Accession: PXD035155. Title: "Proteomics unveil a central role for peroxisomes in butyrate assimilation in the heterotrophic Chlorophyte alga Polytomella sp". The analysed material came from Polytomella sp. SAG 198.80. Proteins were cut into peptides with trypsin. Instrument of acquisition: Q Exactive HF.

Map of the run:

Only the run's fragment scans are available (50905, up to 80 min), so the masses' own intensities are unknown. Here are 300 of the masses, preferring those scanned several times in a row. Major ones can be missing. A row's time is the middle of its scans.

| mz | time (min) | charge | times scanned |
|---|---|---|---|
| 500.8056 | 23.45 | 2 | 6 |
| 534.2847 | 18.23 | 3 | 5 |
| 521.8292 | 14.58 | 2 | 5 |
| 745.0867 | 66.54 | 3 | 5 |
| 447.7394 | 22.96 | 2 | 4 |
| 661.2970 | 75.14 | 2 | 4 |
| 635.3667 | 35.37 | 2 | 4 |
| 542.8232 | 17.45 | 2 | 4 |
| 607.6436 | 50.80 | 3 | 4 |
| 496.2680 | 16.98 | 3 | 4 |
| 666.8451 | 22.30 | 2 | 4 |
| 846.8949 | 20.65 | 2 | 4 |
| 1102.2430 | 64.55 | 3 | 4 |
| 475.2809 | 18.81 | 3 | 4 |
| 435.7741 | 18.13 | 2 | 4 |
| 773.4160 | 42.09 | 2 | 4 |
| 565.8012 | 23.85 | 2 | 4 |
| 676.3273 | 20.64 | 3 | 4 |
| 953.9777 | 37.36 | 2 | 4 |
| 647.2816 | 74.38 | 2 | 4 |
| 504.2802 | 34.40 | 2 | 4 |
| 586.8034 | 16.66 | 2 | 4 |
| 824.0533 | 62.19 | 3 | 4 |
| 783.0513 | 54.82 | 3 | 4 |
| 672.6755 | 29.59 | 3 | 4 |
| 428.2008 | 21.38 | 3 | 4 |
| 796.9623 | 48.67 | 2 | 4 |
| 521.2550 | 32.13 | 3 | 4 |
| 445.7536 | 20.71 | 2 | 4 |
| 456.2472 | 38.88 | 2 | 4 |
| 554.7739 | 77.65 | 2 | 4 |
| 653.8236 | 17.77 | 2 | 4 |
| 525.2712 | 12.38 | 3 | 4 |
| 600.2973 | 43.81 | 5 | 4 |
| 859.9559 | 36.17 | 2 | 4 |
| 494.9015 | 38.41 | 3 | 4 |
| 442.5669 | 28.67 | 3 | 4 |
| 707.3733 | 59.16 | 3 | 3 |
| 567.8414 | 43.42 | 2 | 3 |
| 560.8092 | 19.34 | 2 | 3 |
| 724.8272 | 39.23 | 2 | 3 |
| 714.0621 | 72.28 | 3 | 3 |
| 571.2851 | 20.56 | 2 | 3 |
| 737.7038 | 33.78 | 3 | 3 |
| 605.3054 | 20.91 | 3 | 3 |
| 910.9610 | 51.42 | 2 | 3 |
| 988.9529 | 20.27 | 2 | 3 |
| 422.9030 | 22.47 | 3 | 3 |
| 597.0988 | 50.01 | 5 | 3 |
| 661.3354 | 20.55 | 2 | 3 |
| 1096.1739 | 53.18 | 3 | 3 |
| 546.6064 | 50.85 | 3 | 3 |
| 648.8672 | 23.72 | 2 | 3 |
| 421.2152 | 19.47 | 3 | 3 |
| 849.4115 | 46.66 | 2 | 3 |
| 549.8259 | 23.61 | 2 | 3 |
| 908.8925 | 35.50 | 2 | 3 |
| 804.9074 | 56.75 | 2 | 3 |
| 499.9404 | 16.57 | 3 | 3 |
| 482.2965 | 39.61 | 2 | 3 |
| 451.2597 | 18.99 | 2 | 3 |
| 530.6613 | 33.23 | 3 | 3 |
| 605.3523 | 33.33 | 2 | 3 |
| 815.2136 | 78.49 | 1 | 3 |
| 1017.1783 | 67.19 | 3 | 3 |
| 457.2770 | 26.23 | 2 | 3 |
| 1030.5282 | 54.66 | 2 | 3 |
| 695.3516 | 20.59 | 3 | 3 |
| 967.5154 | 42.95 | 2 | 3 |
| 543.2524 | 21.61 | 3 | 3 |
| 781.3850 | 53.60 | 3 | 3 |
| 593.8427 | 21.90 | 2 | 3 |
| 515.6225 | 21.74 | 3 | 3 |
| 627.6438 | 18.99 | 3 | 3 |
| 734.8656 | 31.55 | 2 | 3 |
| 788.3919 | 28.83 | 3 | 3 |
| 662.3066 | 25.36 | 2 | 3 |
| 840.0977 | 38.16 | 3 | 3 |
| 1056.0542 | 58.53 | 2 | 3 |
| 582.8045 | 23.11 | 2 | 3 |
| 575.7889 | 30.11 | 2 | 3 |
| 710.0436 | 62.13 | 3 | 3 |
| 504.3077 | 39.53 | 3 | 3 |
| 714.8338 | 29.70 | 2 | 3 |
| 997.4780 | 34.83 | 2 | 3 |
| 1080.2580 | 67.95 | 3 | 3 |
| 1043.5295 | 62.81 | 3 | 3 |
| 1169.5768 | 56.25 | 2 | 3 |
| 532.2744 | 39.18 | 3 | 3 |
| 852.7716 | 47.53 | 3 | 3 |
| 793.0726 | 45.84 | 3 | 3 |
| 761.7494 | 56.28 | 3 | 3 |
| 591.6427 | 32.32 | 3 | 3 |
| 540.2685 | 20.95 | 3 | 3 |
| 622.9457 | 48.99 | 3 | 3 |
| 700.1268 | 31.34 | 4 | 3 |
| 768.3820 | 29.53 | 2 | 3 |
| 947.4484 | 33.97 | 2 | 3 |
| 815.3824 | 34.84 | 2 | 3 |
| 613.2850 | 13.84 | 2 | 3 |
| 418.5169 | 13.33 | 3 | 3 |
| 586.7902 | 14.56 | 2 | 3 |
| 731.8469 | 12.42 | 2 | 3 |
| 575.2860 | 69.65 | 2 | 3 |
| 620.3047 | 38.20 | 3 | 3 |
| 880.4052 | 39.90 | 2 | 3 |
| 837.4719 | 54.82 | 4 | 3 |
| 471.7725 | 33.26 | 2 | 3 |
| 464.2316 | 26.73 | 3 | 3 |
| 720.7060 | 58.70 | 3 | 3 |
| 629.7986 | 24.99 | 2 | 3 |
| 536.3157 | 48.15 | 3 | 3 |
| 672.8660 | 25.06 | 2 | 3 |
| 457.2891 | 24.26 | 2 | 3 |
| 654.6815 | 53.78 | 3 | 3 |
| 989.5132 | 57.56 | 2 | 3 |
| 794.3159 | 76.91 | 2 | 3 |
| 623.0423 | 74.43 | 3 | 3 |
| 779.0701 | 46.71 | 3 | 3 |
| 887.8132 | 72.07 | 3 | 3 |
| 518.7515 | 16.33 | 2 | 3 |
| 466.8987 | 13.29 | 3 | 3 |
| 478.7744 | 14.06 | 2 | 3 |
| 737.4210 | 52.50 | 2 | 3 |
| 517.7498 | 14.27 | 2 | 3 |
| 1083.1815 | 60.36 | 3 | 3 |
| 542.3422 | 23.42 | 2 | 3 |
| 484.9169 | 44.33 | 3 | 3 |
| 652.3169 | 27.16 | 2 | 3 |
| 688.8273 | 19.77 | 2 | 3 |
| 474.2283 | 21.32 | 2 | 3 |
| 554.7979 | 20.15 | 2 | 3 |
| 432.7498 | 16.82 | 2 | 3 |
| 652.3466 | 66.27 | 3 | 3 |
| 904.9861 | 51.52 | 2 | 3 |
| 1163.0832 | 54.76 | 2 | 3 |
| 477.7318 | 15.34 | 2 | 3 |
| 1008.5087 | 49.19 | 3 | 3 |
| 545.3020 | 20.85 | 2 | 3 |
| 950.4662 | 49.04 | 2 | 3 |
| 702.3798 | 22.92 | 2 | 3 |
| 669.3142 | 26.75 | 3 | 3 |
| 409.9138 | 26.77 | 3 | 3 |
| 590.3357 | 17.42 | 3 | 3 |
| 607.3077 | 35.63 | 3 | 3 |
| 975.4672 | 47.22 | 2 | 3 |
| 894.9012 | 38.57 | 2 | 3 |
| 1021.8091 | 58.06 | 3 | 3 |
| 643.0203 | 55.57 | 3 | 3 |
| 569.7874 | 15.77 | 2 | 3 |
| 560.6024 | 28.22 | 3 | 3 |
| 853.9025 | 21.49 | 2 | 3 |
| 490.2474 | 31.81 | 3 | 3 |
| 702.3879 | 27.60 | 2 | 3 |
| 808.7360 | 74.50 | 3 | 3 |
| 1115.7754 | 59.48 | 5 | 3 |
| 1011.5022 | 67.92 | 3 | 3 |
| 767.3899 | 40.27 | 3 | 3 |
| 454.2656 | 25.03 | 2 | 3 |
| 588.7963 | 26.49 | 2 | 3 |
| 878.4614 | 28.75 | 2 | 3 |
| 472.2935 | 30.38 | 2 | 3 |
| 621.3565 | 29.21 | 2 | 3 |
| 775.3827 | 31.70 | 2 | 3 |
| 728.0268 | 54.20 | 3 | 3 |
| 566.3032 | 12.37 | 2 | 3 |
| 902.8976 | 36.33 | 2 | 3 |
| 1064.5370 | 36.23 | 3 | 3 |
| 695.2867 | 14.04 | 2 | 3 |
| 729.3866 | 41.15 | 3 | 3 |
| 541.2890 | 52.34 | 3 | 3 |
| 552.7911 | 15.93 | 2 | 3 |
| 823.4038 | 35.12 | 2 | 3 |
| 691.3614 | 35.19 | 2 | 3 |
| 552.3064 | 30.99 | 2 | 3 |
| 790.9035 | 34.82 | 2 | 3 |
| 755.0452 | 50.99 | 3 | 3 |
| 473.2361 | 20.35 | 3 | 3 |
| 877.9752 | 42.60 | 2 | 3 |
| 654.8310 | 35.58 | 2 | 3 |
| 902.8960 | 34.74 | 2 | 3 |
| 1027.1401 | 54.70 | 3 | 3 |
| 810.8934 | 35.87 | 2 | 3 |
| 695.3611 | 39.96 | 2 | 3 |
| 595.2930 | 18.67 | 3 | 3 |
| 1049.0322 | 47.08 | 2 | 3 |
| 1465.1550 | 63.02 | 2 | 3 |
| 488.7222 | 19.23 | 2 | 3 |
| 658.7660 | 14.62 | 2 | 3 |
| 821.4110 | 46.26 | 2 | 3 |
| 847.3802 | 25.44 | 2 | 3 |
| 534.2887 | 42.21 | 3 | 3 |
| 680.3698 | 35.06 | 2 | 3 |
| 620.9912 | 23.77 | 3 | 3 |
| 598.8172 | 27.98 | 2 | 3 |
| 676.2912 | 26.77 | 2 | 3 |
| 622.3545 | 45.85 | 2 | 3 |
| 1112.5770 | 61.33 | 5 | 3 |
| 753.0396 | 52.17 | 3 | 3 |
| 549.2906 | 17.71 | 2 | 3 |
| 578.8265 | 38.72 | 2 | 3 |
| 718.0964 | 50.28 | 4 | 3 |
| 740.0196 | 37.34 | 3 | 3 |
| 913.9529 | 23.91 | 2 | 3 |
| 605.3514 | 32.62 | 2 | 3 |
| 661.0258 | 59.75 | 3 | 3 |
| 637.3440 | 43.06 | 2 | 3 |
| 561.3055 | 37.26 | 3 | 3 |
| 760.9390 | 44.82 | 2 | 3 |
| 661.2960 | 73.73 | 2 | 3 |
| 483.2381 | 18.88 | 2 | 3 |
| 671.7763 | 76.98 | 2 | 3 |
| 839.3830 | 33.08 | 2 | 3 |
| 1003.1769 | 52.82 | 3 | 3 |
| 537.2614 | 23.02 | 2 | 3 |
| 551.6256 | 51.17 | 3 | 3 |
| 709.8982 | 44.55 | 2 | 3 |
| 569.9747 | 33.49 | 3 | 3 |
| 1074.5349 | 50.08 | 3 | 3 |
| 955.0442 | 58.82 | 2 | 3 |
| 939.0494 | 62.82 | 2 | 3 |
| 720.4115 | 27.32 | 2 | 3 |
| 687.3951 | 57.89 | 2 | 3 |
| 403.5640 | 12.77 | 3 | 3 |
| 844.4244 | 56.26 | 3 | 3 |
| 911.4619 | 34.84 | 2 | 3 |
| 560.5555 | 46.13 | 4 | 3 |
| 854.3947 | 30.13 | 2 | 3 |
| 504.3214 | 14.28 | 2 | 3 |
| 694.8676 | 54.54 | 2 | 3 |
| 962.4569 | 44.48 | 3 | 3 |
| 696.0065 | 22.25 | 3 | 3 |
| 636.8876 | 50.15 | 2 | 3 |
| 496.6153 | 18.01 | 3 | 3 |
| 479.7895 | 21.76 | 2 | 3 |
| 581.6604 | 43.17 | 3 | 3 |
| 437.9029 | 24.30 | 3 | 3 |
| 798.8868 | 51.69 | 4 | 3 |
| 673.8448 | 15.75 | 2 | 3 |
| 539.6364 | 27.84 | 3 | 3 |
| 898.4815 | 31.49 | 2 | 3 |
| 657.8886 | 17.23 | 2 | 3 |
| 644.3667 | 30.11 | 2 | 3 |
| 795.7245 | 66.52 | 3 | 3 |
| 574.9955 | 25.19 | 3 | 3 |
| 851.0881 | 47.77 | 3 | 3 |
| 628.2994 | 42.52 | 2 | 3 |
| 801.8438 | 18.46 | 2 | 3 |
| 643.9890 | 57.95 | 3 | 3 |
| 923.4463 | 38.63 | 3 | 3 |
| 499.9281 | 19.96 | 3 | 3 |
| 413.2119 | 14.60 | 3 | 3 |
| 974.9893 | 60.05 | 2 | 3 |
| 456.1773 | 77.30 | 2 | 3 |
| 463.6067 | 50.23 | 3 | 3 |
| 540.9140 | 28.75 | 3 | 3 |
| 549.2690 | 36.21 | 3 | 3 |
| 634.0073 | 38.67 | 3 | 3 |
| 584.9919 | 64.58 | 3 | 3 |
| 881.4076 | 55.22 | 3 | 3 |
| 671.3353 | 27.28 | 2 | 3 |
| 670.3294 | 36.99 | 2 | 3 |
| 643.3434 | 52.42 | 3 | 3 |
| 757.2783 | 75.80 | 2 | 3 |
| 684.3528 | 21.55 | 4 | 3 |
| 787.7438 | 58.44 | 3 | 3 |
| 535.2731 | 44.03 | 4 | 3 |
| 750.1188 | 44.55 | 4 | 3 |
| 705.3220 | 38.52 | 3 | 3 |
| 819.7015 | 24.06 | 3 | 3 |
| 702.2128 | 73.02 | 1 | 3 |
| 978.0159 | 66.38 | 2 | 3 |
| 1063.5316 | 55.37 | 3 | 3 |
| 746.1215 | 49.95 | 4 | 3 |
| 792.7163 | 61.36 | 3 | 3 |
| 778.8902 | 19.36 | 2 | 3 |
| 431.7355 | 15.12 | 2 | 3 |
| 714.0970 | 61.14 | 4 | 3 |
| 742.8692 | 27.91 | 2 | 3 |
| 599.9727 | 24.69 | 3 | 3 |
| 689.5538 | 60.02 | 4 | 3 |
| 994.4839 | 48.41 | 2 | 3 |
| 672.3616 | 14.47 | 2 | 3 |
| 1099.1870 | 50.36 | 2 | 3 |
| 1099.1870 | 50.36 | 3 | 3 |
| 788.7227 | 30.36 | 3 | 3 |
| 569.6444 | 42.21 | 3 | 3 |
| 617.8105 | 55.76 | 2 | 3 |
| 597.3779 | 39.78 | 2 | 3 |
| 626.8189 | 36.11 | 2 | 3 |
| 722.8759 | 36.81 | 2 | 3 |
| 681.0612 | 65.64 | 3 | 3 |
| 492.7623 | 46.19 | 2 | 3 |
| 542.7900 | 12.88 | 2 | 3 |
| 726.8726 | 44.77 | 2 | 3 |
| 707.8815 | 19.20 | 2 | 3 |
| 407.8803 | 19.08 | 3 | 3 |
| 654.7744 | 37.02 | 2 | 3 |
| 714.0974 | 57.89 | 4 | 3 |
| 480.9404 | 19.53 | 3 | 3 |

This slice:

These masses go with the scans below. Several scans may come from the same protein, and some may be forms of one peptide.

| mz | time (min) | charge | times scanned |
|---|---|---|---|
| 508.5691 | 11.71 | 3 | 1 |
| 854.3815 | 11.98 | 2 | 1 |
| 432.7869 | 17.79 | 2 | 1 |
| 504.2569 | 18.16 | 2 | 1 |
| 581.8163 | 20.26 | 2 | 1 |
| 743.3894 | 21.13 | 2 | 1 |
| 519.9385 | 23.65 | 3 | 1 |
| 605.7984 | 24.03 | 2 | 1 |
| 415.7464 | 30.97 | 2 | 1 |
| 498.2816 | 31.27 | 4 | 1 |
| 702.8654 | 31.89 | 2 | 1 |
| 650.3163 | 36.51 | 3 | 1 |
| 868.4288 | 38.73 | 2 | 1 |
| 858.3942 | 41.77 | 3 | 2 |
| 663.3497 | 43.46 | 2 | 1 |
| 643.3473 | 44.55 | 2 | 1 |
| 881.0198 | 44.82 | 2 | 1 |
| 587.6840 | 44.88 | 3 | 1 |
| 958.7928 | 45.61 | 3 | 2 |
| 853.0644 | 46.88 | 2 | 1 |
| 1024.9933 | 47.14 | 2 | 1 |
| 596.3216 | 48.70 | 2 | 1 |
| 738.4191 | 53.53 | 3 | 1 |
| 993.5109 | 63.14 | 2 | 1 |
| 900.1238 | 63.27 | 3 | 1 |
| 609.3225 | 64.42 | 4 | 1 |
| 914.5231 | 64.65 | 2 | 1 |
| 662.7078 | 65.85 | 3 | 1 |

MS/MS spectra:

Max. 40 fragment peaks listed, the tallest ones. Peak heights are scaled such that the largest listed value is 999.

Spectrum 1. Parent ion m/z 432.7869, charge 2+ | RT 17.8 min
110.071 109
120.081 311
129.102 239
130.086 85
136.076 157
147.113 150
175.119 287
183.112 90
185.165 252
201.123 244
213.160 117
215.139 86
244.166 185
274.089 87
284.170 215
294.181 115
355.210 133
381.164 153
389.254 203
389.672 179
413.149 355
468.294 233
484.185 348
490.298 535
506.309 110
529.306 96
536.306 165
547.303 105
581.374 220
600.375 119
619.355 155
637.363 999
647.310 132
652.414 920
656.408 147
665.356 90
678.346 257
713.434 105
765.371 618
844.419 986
Marked peaks:
- Imm-H, 110.071
- y1-H2O, 129.102
- y1-NH3, 130.086
- y1, 147.113
- a2, 185.165
- b2, 213.160
- y2, 284.170
- y3, 355.210
- y4, 468.294
- y5, 581.374
- y6, 652.414
Putative peptide: VLAILAHK
Est. probability: 99%
From: Uncharacterized protein (PPAR00522_LOCUS15349, A0A7S0VA47, Polytomella parva)

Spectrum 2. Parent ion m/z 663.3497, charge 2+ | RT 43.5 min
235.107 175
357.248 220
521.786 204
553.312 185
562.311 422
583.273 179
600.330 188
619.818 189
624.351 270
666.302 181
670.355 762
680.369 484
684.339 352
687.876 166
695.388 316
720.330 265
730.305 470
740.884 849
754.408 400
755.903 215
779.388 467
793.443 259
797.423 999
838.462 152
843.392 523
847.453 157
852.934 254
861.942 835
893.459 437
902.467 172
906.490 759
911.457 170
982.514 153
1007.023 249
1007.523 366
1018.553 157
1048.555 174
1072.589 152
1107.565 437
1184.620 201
Marked peaks: none made
Putative peptide: unidentified

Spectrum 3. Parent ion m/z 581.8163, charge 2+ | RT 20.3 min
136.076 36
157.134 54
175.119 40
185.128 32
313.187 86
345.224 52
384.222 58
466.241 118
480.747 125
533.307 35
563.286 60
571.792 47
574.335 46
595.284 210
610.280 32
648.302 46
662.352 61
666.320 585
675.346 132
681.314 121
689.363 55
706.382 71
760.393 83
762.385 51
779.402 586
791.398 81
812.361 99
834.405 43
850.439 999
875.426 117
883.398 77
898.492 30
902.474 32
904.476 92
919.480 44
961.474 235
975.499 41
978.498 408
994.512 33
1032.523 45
Marked peaks:
- Imm-Y, 136.076
- a2, 157.134
- y1, 175.119
- b2, 185.128
- b3, 313.187
- b4, 384.222
- y3, 466.241
- y8-H2O^2+, 480.747
- y4, 595.284
- y5, 666.320
- y6, 779.402
- y7, 850.439
- y8-NH3, 961.474
- y8, 978.498
Putative peptide: ALQALAEQYR
Est. probability: 99%
From: Uncharacterized protein (PPAR00522_LOCUS15349, A0A7S0VA47, Polytomella parva)

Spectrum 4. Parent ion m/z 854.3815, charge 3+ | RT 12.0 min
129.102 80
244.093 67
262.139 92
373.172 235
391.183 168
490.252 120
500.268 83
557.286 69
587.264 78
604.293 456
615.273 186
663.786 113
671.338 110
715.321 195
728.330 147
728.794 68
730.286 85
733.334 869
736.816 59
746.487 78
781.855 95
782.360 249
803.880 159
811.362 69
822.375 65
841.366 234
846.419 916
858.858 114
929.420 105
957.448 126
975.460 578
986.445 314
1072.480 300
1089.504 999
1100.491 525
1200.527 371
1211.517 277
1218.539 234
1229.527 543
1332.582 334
Marked peaks:
- y1-H2O, 129.102
- internal-NE, 244.093
- y2, 262.139
- y3-H2O, 373.172
- y3, 391.183
- y4, 490.252
- b4, 500.268
- b5, 557.286
- y5-NH3, 587.264
- y5, 604.293
- b14^2+, 615.273
- b15-NH3^2+, 663.786
- b7, 671.338
- y6-H2O, 715.321
- y6, 733.334
- b16^2+, 736.816
- y7, 846.419
- b11, 929.420
- y8-H2O, 957.448
- y8, 975.460
- b12, 986.445
- y9-NH3, 1072.480
- y9, 1089.504
- b13, 1100.491
- y10-H2O, 1200.527
- b14-H2O, 1211.517
- y10, 1218.539
- b14, 1229.527
- y11, 1332.582
Putative peptide: LKEEGGGGGGSGNENENEIENVEDK
Est. probability: 99%
From: Uncharacterized protein (PPAR00522_LOCUS15349, A0A7S0VA47, Polytomella parva)

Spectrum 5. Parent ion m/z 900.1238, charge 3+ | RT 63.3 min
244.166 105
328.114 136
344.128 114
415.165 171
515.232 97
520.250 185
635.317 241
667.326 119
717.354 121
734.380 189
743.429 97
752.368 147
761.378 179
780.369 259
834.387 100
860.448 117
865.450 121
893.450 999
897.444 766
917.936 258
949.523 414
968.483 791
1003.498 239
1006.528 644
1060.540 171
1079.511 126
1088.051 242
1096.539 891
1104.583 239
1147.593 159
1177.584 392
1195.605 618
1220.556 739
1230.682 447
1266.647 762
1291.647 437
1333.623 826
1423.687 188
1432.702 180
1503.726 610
Marked peaks:
- internal-PDD, 328.114
- b5, 520.250
- y4, 635.317
- b12^2+, 667.326
- y5-NH3, 717.354
- y5, 734.380
- b14^2+, 752.368
- b7, 780.369
- a8, 865.450
- b8, 893.450
- y6, 897.444
- y7, 968.483
- y8-NH3, 1079.511
- y8, 1096.539
- y9-H2O, 1177.584
- y9, 1195.605
- b11, 1220.556
- y10, 1266.647
- b12, 1333.623
- b13, 1432.702
- b14, 1503.726
Putative peptide: HDGPLPYIPDDLVAVQAYVLW[Dioxidation]ER
Est. probability: 85%
From: Uncharacterized protein (PPAR00522_LOCUS11333, A0A7S0YKC6, Polytomella parva)

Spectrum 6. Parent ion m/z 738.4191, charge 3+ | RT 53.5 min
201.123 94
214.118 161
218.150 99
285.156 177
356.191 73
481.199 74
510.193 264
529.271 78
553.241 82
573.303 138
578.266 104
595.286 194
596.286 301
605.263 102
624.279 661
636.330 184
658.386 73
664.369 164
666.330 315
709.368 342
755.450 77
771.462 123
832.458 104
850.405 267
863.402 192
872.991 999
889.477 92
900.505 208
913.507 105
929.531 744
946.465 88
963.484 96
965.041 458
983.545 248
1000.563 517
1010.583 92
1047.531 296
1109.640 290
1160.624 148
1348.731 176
Marked peaks:
- y2-NH3, 201.123
- b2, 214.118
- y2, 218.150
- b3, 285.156
- b4, 356.191
- y6, 636.330
- y8, 832.458
- y17^2+, 872.991
- y9, 889.477
- y18^2+, 929.531
- y19^2+, 965.041
- y20^2+, 1000.563
Putative peptide: VNAALGALRPFLTGPVFAAEAK
Est. probability: 90%
From: Uncharacterized protein (PPAR00522_LOCUS15349, A0A7S0VA47, Polytomella parva)

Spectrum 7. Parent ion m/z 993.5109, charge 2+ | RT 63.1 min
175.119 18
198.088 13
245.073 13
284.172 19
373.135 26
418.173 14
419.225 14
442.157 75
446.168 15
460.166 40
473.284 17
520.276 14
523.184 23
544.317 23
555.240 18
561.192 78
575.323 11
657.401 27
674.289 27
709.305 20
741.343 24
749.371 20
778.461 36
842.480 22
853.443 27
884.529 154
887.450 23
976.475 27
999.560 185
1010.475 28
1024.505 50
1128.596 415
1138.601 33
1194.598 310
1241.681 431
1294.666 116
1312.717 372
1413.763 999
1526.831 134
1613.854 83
Marked peaks:
- y1, 175.119
- b2, 245.073
- b3, 373.135
- b4-H2O, 442.157
- b4, 460.166
- y4, 473.284
- y5, 544.317
- b5-H2O, 555.240
- y6, 657.401
- b6, 674.289
- y8, 884.529
- y9, 999.560
- y10, 1128.596
- y11, 1241.681
- y12, 1312.717
- y13, 1413.763
- y14, 1526.831
Putative peptide: DEQSITAIEDNLLANLAR
Est. probability: 99%
From: MalT-like TPR region domain-containing protein (PPAR00522_LOCUS16851, A0A7S0YML5, Polytomella parva)

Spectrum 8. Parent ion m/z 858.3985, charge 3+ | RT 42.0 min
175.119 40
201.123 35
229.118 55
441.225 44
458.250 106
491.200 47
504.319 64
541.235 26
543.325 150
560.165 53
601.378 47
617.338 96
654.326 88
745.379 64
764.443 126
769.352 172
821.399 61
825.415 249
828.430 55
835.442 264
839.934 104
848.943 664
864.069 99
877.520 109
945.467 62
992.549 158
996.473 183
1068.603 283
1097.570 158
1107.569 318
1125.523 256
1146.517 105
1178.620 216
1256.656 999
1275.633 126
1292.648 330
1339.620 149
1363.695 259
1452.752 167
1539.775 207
Marked peaks:
- y1, 175.119
- b5-H2O, 560.165
- y5, 601.378
- y6, 764.443
- y14^2+, 821.399
- y7, 877.520
- y8, 992.549
- y9, 1107.569
- y10, 1178.620
- y11-NH3, 1275.633
- y11, 1292.648
- y12, 1363.695
Putative peptide: EGDEM[Oxidation]VGVVDYANADDLYNALKR
Est. probability: 90%
From: RRM domain-containing protein (PPAR00522_LOCUS14944, A0A7S0YK93, Polytomella parva)
Probable second peptide in the scan: VEFDVENIDYNVMK, charge 2, m/z 857.90; its peaks: b2 229.118, y5 654.326, y6 769.352, y9 1125.523, y11 1339.620

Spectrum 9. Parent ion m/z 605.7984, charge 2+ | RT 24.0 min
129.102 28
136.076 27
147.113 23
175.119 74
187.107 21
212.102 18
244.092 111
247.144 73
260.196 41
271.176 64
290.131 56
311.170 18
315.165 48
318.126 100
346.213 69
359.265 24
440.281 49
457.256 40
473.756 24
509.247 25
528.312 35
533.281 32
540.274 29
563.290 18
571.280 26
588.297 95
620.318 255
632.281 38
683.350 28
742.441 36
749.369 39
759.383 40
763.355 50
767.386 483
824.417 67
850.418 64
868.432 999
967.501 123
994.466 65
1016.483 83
Marked peaks:
- y1, 175.119
- b3, 244.092
- internal-SQV, 315.165
- y4, 533.281
- y5, 620.318
- y6-H2O, 749.369
- y6, 767.386
- y7-H2O, 850.418
- y7, 868.432
- y8, 967.501
Putative peptide: AGDVTFSQVMR
Est. probability: 99%
From: RRM domain-containing protein (PPAR00522_LOCUS14944, A0A7S0YK93, Polytomella parva)

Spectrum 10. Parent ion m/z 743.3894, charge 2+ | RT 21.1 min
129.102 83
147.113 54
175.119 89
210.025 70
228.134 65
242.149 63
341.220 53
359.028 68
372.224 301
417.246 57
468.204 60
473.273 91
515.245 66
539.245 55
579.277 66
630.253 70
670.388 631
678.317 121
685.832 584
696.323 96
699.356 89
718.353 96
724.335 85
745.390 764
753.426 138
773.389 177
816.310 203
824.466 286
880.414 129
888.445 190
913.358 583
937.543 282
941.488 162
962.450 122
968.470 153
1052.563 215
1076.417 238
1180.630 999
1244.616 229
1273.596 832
Marked peaks:
- y1, 175.119
- b2, 242.149
- y3, 417.246
- b4-NH3, 468.204
- y6, 670.388
- y7-CH4SO, 753.426
- y8-CH4SO, 824.466
- y8, 888.445
- y9-CH4SO, 937.543
- y11-CH4SO, 1180.630
- y11, 1244.616
Putative peptide: IQQDLAM[Oxidation]PGVLER
Est. probability: 65%
From: Glutathione synthase substrate-binding domain-containing protein (PPAR00522_LOCUS19362, A0A7S0VK05, Polytomella parva), if the peptide is right

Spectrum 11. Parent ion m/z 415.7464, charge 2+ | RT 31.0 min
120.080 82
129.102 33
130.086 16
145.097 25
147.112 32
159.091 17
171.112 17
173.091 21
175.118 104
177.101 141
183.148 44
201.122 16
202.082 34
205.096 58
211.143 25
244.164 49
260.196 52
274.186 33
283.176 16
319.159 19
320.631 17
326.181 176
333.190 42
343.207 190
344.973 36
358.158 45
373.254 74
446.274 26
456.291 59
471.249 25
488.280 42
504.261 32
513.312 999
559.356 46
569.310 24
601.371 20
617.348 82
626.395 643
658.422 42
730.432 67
Marked peaks:
- Imm-F, 120.080
- internal-LG, 171.112
- y1, 175.118
- a2, 177.101
- internal-LP-CO, 183.148
- b2, 205.096
- internal-LP, 211.143
- y3-NH3, 326.181
- y3, 343.207
- y4, 456.291
- b5, 488.280
- y5, 513.312
- y6, 626.395
Putative peptide: GFLGLPAR
Est. probability: 99%
From: Uncharacterized protein (PPAR00522_LOCUS15349, A0A7S0VA47, Polytomella parva)

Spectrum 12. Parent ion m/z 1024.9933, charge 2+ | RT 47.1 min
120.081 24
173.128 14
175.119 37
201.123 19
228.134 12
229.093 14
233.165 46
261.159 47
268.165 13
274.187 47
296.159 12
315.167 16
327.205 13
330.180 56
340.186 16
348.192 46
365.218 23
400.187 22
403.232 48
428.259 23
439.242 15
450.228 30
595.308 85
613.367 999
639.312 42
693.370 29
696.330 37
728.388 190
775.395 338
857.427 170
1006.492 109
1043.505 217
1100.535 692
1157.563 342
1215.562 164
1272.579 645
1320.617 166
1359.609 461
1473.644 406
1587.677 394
Marked peaks:
- Imm-F, 120.081
- internal-LS-CO, 173.128
- y1, 175.119
- internal-LS, 201.123
- internal-LN, 228.134
- internal-NN, 229.093
- a2, 233.165
- b2, 261.159
- y2, 274.187
- internal-SLN, 315.167
- b3-H2O, 330.180
- internal-PIE, 340.186
- b3, 348.192
- y3, 403.232
- y5, 613.367
- y6, 728.388
- y7, 857.427
- y8, 1043.505
- y9, 1100.535
- y10, 1215.562
- y11, 1272.579
- y12, 1359.609
- y13, 1473.644
- y14, 1587.677
Putative peptide: FLSLNNSGN[Deamidated]GWEDPIEVR with an M+1 precursor
Est. probability: 90%
From: Uncharacterized protein (PPAR00522_LOCUS15349, A0A7S0VA47, Polytomella parva)

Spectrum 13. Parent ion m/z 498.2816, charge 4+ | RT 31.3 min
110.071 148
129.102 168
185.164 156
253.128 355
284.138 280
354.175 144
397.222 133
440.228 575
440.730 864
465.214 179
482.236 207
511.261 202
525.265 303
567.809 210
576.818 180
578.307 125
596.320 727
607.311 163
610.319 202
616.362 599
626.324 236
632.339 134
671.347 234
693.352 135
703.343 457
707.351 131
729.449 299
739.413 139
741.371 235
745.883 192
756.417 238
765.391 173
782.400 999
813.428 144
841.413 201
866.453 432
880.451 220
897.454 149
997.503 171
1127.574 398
Marked peaks:
- Imm-H, 110.071
- y1-H2O, 129.102
- a2, 185.164
- y6, 616.362
- y7, 729.449
Putative peptide: LVHAAIEKDFHIGEGLLK
Est. probability: 60%
From: MalT-like TPR region domain-containing protein (PPAR00522_LOCUS16851, A0A7S0YML5, Polytomella parva), if the peptide is right

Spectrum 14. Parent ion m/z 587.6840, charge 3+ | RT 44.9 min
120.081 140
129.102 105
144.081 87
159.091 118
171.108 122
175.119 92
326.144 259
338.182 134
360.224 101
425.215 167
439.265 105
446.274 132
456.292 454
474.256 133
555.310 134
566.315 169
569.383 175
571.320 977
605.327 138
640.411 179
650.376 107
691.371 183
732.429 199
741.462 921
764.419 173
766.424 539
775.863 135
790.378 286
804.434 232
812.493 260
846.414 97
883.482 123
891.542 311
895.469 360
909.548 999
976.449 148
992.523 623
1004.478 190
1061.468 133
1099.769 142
Marked peaks:
- y1, 175.119
- y4-NH3, 439.265
- y9-H2O^2+, 446.274
- y4, 456.292
- y5, 569.383
- y6, 640.411
- y7, 741.462
- y8, 812.493
- y9-H2O, 891.542
- y9, 909.548
Putative peptide: LGAALAGLGQPATALPALR
Est. probability: 90%
From: MalT-like TPR region domain-containing protein (PPAR00522_LOCUS16851, A0A7S0YML5, Polytomella parva)

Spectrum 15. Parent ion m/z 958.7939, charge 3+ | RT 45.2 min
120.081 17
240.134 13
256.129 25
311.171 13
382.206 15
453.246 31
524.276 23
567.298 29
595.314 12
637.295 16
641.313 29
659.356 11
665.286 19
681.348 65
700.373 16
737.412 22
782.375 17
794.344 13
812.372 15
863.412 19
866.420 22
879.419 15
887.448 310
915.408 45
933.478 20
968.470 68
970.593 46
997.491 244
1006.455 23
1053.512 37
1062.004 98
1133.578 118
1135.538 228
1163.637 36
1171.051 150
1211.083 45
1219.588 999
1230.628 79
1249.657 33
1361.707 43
Marked peaks:
- Imm-F, 120.081
- b3-H2O, 256.129
- y10^2+, 567.298
- internal-PLSDID, 641.313
- internal-PAFEGY, 665.286
- y12^2+, 681.348
- y14^2+, 782.375
- y16^2+, 887.448
- y8, 933.478
- y18^2+, 997.491
- y19-NH3^2+, 1053.512
- y19^2+, 1062.004
- y10, 1133.578
- y20^2+, 1135.538
- y21^2+, 1171.051
- y22-NH3^2+, 1211.083
- y22^2+, 1219.588
- y11-H2O, 1230.628
- y12, 1361.707
Putative peptide: TATYPAFEGYPLSDIDTVTEGEVSRR
Est. probability: 90%
From: Uncharacterized protein (PPAR00522_LOCUS15349, A0A7S0VA47, Polytomella parva)

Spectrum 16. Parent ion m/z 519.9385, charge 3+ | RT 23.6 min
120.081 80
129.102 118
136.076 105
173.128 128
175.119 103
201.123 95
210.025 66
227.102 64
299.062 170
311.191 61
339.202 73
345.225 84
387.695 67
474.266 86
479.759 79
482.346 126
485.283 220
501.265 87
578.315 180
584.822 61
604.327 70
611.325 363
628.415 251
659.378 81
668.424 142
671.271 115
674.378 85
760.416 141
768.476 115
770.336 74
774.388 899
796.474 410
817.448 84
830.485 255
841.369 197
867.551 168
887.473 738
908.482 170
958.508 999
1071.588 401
Marked peaks:
- Imm-Y, 136.076
- y1, 175.119
- internal-GPLA, 339.202
- y3, 345.225
- y6^2+, 387.695
- y4, 474.266
- y8^2+, 479.759
- y10^2+, 584.822
- y11-H2O^2+, 604.327
- y5, 611.325
- y6, 774.388
- y7, 887.473
- y8, 958.508
- y9, 1071.588
Putative peptide: SGSTGPLAIYHEGLR
Est. probability: 99%
From: Uncharacterized protein (PPAR00522_LOCUS11856, A0A7S0YGY4, Polytomella parva)

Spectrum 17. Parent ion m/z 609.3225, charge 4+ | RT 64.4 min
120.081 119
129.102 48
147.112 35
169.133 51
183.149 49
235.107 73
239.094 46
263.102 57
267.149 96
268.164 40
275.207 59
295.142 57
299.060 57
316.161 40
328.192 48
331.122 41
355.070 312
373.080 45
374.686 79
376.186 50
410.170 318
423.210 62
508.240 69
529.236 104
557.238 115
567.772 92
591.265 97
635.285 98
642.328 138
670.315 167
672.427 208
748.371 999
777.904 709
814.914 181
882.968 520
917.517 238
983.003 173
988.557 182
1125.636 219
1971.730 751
Marked peaks:
- Imm-F, 120.081
- y1-H2O, 129.102
- y1, 147.112
- internal-FD-CO, 235.107
- internal-FD, 263.102
- a2, 267.149
- internal-PLG, 268.164
- y2, 275.207
- b2, 295.142
- internal-GSDA, 331.122
- internal-DFL, 376.186
- b3, 410.170
- b4, 557.238
- a5, 642.328
- b5, 670.315
- y15^2+, 777.904
- y17^2+, 882.968
- y8, 917.517
- y9, 988.557
- y10, 1125.636
Putative peptide: FFDFLPLGSDAVHAALDELTKK
Est. probability: 90%
From: MalT-like TPR region domain-containing protein (PPAR00522_LOCUS16851, A0A7S0YML5, Polytomella parva)

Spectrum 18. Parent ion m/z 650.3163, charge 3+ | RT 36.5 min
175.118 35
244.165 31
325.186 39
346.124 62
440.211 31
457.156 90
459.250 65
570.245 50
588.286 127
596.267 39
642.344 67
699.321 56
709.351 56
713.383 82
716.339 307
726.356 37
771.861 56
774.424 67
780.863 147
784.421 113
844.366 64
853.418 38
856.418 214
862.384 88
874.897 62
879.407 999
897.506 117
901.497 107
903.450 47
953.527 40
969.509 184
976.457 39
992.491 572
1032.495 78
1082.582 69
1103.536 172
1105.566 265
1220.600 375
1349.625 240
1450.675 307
Marked peaks:
- y1, 175.118
- internal-TED, 346.124
- y6^2+, 440.211
- y3, 459.250
- y4, 588.286
- y5-NH3, 699.321
- y5, 716.339
- y12-H2O^2+, 780.863
- b8, 844.366
- y6-NH3, 862.384
- y6, 879.407
- y7, 992.491
- y8, 1105.566
- y9, 1220.600
- y10, 1349.625
- y11, 1450.675
Putative peptide: EAAVQTEDLLYQEFHR
Est. probability: 99%
From: Uncharacterized protein (PPAR00522_LOCUS15349, A0A7S0VA47, Polytomella parva)

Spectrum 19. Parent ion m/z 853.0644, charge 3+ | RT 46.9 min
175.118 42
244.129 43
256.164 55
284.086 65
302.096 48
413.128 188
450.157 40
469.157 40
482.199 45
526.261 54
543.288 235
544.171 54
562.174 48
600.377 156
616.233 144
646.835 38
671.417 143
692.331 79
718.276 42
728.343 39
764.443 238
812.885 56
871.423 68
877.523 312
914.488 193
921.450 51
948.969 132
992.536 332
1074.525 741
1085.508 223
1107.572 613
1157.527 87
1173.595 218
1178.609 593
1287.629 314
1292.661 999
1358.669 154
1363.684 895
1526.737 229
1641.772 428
Relative to scan 8, the neutral mass is about 16.00 Da lighter. Shared peaks include scan 8's y1, y6, y7, y8, y9, y10, y11 and y12.
Marked peaks:
- y1, 175.118
- internal-VGV, 256.164
- b3-H2O, 284.086
- b3, 302.096
- b4-H2O, 413.128
- b5-H2O, 544.171
- b5, 562.174
- y11^2+, 646.835
- b7, 718.276
- y6, 764.443
- y14-NH3^2+, 812.885
- y7, 877.523
- y17^2+, 948.969
- y8, 992.536
- y9, 1107.572
- y10, 1178.609
- y11, 1292.661
- y12, 1363.684
- y13, 1526.737
- y14, 1641.772
Putative peptide: EGDEMVGVVDYANADDLYNALKR
Est. probability: 99%
From: RRM domain-containing protein (PPAR00522_LOCUS14944, A0A7S0YK93, Polytomella parva)

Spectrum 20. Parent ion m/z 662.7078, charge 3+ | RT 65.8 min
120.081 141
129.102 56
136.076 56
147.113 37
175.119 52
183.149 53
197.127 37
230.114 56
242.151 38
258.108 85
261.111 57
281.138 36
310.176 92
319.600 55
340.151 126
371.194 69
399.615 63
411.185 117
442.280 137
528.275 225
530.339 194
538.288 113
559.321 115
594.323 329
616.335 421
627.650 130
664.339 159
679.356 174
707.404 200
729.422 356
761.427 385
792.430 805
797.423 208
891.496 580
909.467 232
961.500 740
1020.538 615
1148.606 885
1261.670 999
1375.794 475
Marked peaks:
- Imm-F, 120.081
- y1-H2O, 129.102
- y1, 147.113
- a2, 230.114
- internal-LQ, 242.151
- b2, 258.108
- b3-NH3, 340.151
- b4-NH3, 411.185
- y4, 530.339
- b6-H2O, 594.323
- b7-H2O, 707.404
- y6, 792.430
- y7, 891.496
- y8, 1020.538
- y9, 1148.606
- y10, 1261.670
Putative peptide: QEVALAILQEVFDNLRK
Est. probability: 99%
From: Uncharacterized protein (PPAR00522_LOCUS11856, A0A7S0YGY4, Polytomella parva)

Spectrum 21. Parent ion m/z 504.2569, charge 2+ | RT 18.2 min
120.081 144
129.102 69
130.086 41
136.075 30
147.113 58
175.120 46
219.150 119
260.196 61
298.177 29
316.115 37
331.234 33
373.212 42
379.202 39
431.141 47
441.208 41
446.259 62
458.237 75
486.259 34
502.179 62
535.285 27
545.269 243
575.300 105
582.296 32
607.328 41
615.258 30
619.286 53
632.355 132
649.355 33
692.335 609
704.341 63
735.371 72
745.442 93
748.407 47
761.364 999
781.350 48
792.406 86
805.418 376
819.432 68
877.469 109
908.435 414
Marked peaks:
- Imm-F, 120.081
- y1-H2O, 129.102
- y1-NH3, 130.086
- y1, 147.113
- a2, 219.150
- y2, 260.196
- internal-GEE, 316.115
- y3, 331.234
- internal-GEED, 431.141
- y4, 446.259
- y5, 575.300
- y6, 704.341
- y7, 761.364
- y8, 908.435
Putative peptide: VFGEEDALK
Est. probability: 99%
From: Uncharacterized protein (PPAR00522_LOCUS15349, A0A7S0VA47, Polytomella parva)

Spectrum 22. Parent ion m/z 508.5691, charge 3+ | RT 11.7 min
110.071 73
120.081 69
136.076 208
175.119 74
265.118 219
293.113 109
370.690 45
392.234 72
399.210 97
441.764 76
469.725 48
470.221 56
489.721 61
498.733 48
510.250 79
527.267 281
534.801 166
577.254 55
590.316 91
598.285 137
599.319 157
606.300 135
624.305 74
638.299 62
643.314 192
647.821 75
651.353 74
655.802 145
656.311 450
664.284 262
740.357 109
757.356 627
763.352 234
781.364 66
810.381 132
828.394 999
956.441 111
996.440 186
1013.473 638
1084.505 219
Marked peaks:
- Imm-H, 110.071
- Imm-F, 120.081
- Imm-Y, 136.076
- y1, 175.119
- a2, 265.118
- b2, 293.113
- y3, 399.210
- y8-H2O^2+, 469.725
- y8-NH3^2+, 470.221
- y9-NH3^2+, 498.733
- y4, 527.267
- y5-H2O, 638.299
- y5, 656.311
- y6, 757.356
- y7-H2O, 810.381
- y7, 828.394
- y8, 956.441
- y9-NH3, 996.440
- y9, 1013.473
- y10, 1084.505
Putative peptide: YEFAGQATEQSHR
Est. probability: 99%
From: Uncharacterized protein (PPAR00522_LOCUS15349, A0A7S0VA47, Polytomella parva)

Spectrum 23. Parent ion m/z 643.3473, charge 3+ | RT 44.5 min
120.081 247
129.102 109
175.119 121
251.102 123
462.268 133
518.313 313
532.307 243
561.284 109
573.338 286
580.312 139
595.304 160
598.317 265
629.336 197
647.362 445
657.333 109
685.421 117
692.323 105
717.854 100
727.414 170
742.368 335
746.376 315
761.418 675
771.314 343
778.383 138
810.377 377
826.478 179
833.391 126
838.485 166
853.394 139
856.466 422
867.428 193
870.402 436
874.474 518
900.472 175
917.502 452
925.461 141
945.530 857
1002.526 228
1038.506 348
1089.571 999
Marked peaks:
- y1, 175.119
- y4, 518.313
- b5-H2O, 580.312
- b5, 598.317
- y5-H2O, 629.336
- y5, 647.362
- y14-H2O^2+, 778.383
- y7-H2O, 856.466
- y7, 874.474
- y16^2+, 900.472
- y8, 945.530
- y9, 1002.526
- y10, 1089.571
Putative peptide: QIIDQIQSGANLEVIMR
Est. probability: 99%
From: Uncharacterized protein (PPAR00522_LOCUS11333, A0A7S0YKC6, Polytomella parva)

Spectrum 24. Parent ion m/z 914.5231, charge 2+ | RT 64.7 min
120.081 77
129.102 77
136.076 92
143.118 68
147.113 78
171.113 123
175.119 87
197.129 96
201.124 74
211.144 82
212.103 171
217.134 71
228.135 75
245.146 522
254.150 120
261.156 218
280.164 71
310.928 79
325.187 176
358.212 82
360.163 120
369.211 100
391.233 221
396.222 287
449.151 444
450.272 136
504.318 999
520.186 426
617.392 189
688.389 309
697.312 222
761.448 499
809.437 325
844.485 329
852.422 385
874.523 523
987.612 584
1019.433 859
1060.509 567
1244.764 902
Marked peaks:
- Imm-F, 120.081
- y1-H2O, 129.102
- a2, 143.118
- y1, 147.113
- b2, 171.113
- b3, 228.135
- internal-PVG, 254.150
- internal-LPF, 358.212
- y4, 504.318
- y12, 1244.764
Putative peptide: GLGC[Carbamidomethyl]PVGSILLGSLPFIK
Est. probability: 99%
From: Aromatic amino acid beta-eliminating lyase/threonine aldolase domain-containing protein (PPAR00522_LOCUS6177, A0A7S0YAR5, Polytomella parva)

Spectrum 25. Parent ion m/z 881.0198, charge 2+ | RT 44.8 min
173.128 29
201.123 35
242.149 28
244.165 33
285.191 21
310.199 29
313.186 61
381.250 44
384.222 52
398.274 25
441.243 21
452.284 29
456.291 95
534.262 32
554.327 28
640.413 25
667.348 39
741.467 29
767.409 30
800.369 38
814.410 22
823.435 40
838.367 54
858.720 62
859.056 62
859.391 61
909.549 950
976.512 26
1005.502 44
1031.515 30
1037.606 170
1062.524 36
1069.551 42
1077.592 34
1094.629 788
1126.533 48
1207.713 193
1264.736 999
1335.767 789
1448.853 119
The same neutral mass as scan 14, in a different charge state and at about the same time. The peaks in common include scan 14's y4, y6 and y9.
Marked peaks:
- b3, 242.149
- a4, 285.191
- b4, 313.186
- y4, 456.291
- b7, 554.327
- y6, 640.413
- y9, 909.549
- y10, 1037.606
- y11-NH3, 1077.592
- y11, 1094.629
- y12, 1207.713
- y13, 1264.736
- y14, 1335.767
- y15, 1448.853
Putative peptide: LGAALAGLGQPATALPALR
Est. probability: 99%
From: MalT-like TPR region domain-containing protein (PPAR00522_LOCUS16851, A0A7S0YML5, Polytomella parva)

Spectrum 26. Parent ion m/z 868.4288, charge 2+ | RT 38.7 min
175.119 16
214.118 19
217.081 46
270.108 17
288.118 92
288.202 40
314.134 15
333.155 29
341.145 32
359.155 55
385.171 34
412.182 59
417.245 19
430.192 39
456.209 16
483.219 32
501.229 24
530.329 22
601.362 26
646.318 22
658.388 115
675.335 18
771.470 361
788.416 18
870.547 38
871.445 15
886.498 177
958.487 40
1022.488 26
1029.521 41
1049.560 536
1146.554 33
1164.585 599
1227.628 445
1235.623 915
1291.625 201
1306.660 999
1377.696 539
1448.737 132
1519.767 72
Marked peaks:
- y1, 175.119
- internal-AAA, 214.118
- b2, 217.081
- b3-H2O, 270.108
- b3, 288.118
- y2, 288.202
- b4-H2O, 341.145
- b4, 359.155
- b5-H2O, 412.182
- y3, 417.245
- b5, 430.192
- b6-H2O, 483.219
- b6, 501.229
- y4, 530.329
- y5, 601.362
- y6, 658.388
- y7, 771.470
- y8, 886.498
- y9, 1049.560
- y10, 1164.585
- y11, 1235.623
- y12, 1306.660
- y13, 1377.696
- y14, 1448.737
- y15, 1519.767
Putative peptide: SEAAAAADYDLGALEIR
Est. probability: 99%
From: Uncharacterized protein (PPAR00522_LOCUS11333, A0A7S0YKC6, Polytomella parva)

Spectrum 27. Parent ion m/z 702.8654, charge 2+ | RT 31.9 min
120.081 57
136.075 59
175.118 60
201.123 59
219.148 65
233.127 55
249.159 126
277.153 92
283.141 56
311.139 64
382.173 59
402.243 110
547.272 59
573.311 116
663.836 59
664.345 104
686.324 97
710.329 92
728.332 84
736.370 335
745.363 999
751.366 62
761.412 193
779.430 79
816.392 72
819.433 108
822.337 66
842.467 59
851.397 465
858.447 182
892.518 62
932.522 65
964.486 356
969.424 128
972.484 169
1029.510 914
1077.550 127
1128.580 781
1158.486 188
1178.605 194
Marked peaks:
- Imm-Y, 136.075
- y1, 175.118
- a2, 249.159
- b2, 277.153
- y3, 402.243
- y6-NH3, 728.332
- y6, 745.363
- y7, 858.447
- y8, 972.484
- y9, 1029.510
- y10, 1128.580
Putative peptide: IYVGNLPMDVQR
Est. probability: 99%
From: RRM domain-containing protein (PPAR00522_LOCUS14944, A0A7S0YK93, Polytomella parva)

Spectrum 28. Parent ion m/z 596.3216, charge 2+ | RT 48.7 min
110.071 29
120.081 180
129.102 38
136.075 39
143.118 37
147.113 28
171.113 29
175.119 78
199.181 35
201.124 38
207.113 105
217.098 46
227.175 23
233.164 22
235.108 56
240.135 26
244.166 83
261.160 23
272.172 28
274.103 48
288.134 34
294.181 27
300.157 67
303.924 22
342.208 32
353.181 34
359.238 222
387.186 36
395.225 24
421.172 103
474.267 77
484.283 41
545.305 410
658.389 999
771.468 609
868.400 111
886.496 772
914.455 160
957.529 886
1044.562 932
Marked peaks:
- Imm-F, 120.081
- y1, 175.119
- internal-IL-CO, 199.181
- a2, 207.113
- b2-H2O, 217.098
- internal-IL, 227.175
- b2, 235.108
- internal-SAD, 274.103
- b3-H2O, 288.134
- internal-ADI, 300.157
- y3-NH3, 342.208
- y3, 359.238
- internal-SADI, 387.186
- b4, 421.172
- y4, 474.267
- y5, 545.305
- y6, 658.389
- y7, 771.468
- y8, 886.496
- y9, 957.529
- y10, 1044.562
Putative peptide: FSADILADLAR
Est. probability: 99%
From: Uncharacterized protein (PPAR00522_LOCUS15349, A0A7S0VA47, Polytomella parva)

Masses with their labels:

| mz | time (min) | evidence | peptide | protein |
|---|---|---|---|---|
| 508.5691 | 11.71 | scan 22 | YEFAGQATEQSHR | Uncharacterized protein (A0A7S0VA47) |
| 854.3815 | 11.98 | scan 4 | LKEEGGGGGGSGNENENEIENVEDK | Uncharacterized protein (A0A7S0VA47) |
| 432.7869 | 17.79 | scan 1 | VLAILAHK | Uncharacterized protein (A0A7S0VA47) |
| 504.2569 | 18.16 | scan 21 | VFGEEDALK | Uncharacterized protein (A0A7S0VA47) |
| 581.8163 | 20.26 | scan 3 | ALQALAEQYR | Uncharacterized protein (A0A7S0VA47) |
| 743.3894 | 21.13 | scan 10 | IQQDLAM[Oxidation]PGVLER (uncertain) | Glutathione synthase substrate-binding domain-containing protein (A0A7S0VK05), if the peptide is right |
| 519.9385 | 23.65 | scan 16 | SGSTGPLAIYHEGLR | Uncharacterized protein (A0A7S0YGY4) |
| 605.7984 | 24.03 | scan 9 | AGDVTFSQVMR | RRM domain-containing protein (A0A7S0YK93) |
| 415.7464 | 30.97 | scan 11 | GFLGLPAR | Uncharacterized protein (A0A7S0VA47) |
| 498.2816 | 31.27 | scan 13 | LVHAAIEKDFHIGEGLLK (uncertain) | MalT-like TPR region domain-containing protein (A0A7S0YML5), if the peptide is right |
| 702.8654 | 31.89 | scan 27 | IYVGNLPMDVQR | RRM domain-containing protein (A0A7S0YK93) |
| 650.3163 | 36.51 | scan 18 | EAAVQTEDLLYQEFHR | Uncharacterized protein (A0A7S0VA47) |
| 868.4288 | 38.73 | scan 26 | SEAAAAADYDLGALEIR | Uncharacterized protein (A0A7S0YKC6) |
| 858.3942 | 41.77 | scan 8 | EGDEM[Oxidation]VGVVDYANADDLYNALKR | RRM domain-containing protein (A0A7S0YK93) |
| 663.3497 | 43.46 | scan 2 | unknown | - |
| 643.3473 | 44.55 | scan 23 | QIIDQIQSGANLEVIMR | Uncharacterized protein (A0A7S0YKC6) |
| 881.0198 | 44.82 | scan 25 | LGAALAGLGQPATALPALR | MalT-like TPR region domain-containing protein (A0A7S0YML5) |
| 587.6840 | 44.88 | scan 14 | LGAALAGLGQPATALPALR | MalT-like TPR region domain-containing protein (A0A7S0YML5) |
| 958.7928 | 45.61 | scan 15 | TATYPAFEGYPLSDIDTVTEGEVSRR | Uncharacterized protein (A0A7S0VA47) |
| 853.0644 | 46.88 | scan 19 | EGDEMVGVVDYANADDLYNALKR | RRM domain-containing protein (A0A7S0YK93) |
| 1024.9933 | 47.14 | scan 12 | FLSLNNSGN[Deamidated]GWEDPIEVR with an M+1 precursor | Uncharacterized protein (A0A7S0VA47) |
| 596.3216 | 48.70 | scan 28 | FSADILADLAR | Uncharacterized protein (A0A7S0VA47) |
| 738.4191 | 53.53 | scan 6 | VNAALGALRPFLTGPVFAAEAK | Uncharacterized protein (A0A7S0VA47) |
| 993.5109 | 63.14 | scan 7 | DEQSITAIEDNLLANLAR | MalT-like TPR region domain-containing protein (A0A7S0YML5) |
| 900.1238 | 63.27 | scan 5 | HDGPLPYIPDDLVAVQAYVLW[Dioxidation]ER | Uncharacterized protein (A0A7S0YKC6) |
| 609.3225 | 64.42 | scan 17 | FFDFLPLGSDAVHAALDELTKK | MalT-like TPR region domain-containing protein (A0A7S0YML5) |
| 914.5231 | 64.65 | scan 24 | GLGC[Carbamidomethyl]PVGSILLGSLPFIK | Aromatic amino acid beta-eliminating lyase/threonine aldolase domain-containing protein (A0A7S0YAR5) |
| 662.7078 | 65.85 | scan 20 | QEVALAILQEVFDNLRK | Uncharacterized protein (A0A7S0YGY4) |

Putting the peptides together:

- Scans 1, 3, 4, 6, 11, 12, 15, 18, 21, 22 and 28: 11 peptides of Uncharacterized protein (PPAR00522_LOCUS15349, A0A7S0VA47, Polytomella parva). These scans cover residues 102-114, 153-160, 191-208, 266-276, 284-292, 331-352, 398-405, 558-567, 649-673, 711-736 and 739-754 of its 847 residues.
- Scans 5, 23 and 26: 3 peptides of Uncharacterized protein (PPAR00522_LOCUS11333, A0A7S0YKC6, Polytomella parva). These scans cover residues 54-70, 135-157 and 173-189 of its 258 residues.
- Scans 7, 14, 17 and 25: 3 peptides of MalT-like TPR region domain-containing protein (PPAR00522_LOCUS16851, A0A7S0YML5, Polytomella parva). These scans cover residues 189-207, 239-256 and 412-433 of its 464 residues. Scan 13 may belong here too.
- Scans 8, 9, 19 and 27: 3 peptides of RRM domain-containing protein (PPAR00522_LOCUS14944, A0A7S0YK93, Polytomella parva). These scans cover residues 8-19 and 134-167 of its 330 residues.
- Scans 16 and 20: 2 peptides of Uncharacterized protein (PPAR00522_LOCUS11856, A0A7S0YGY4, Polytomella parva). These scans cover residues 99-113 and 123-139 of its 190 residues.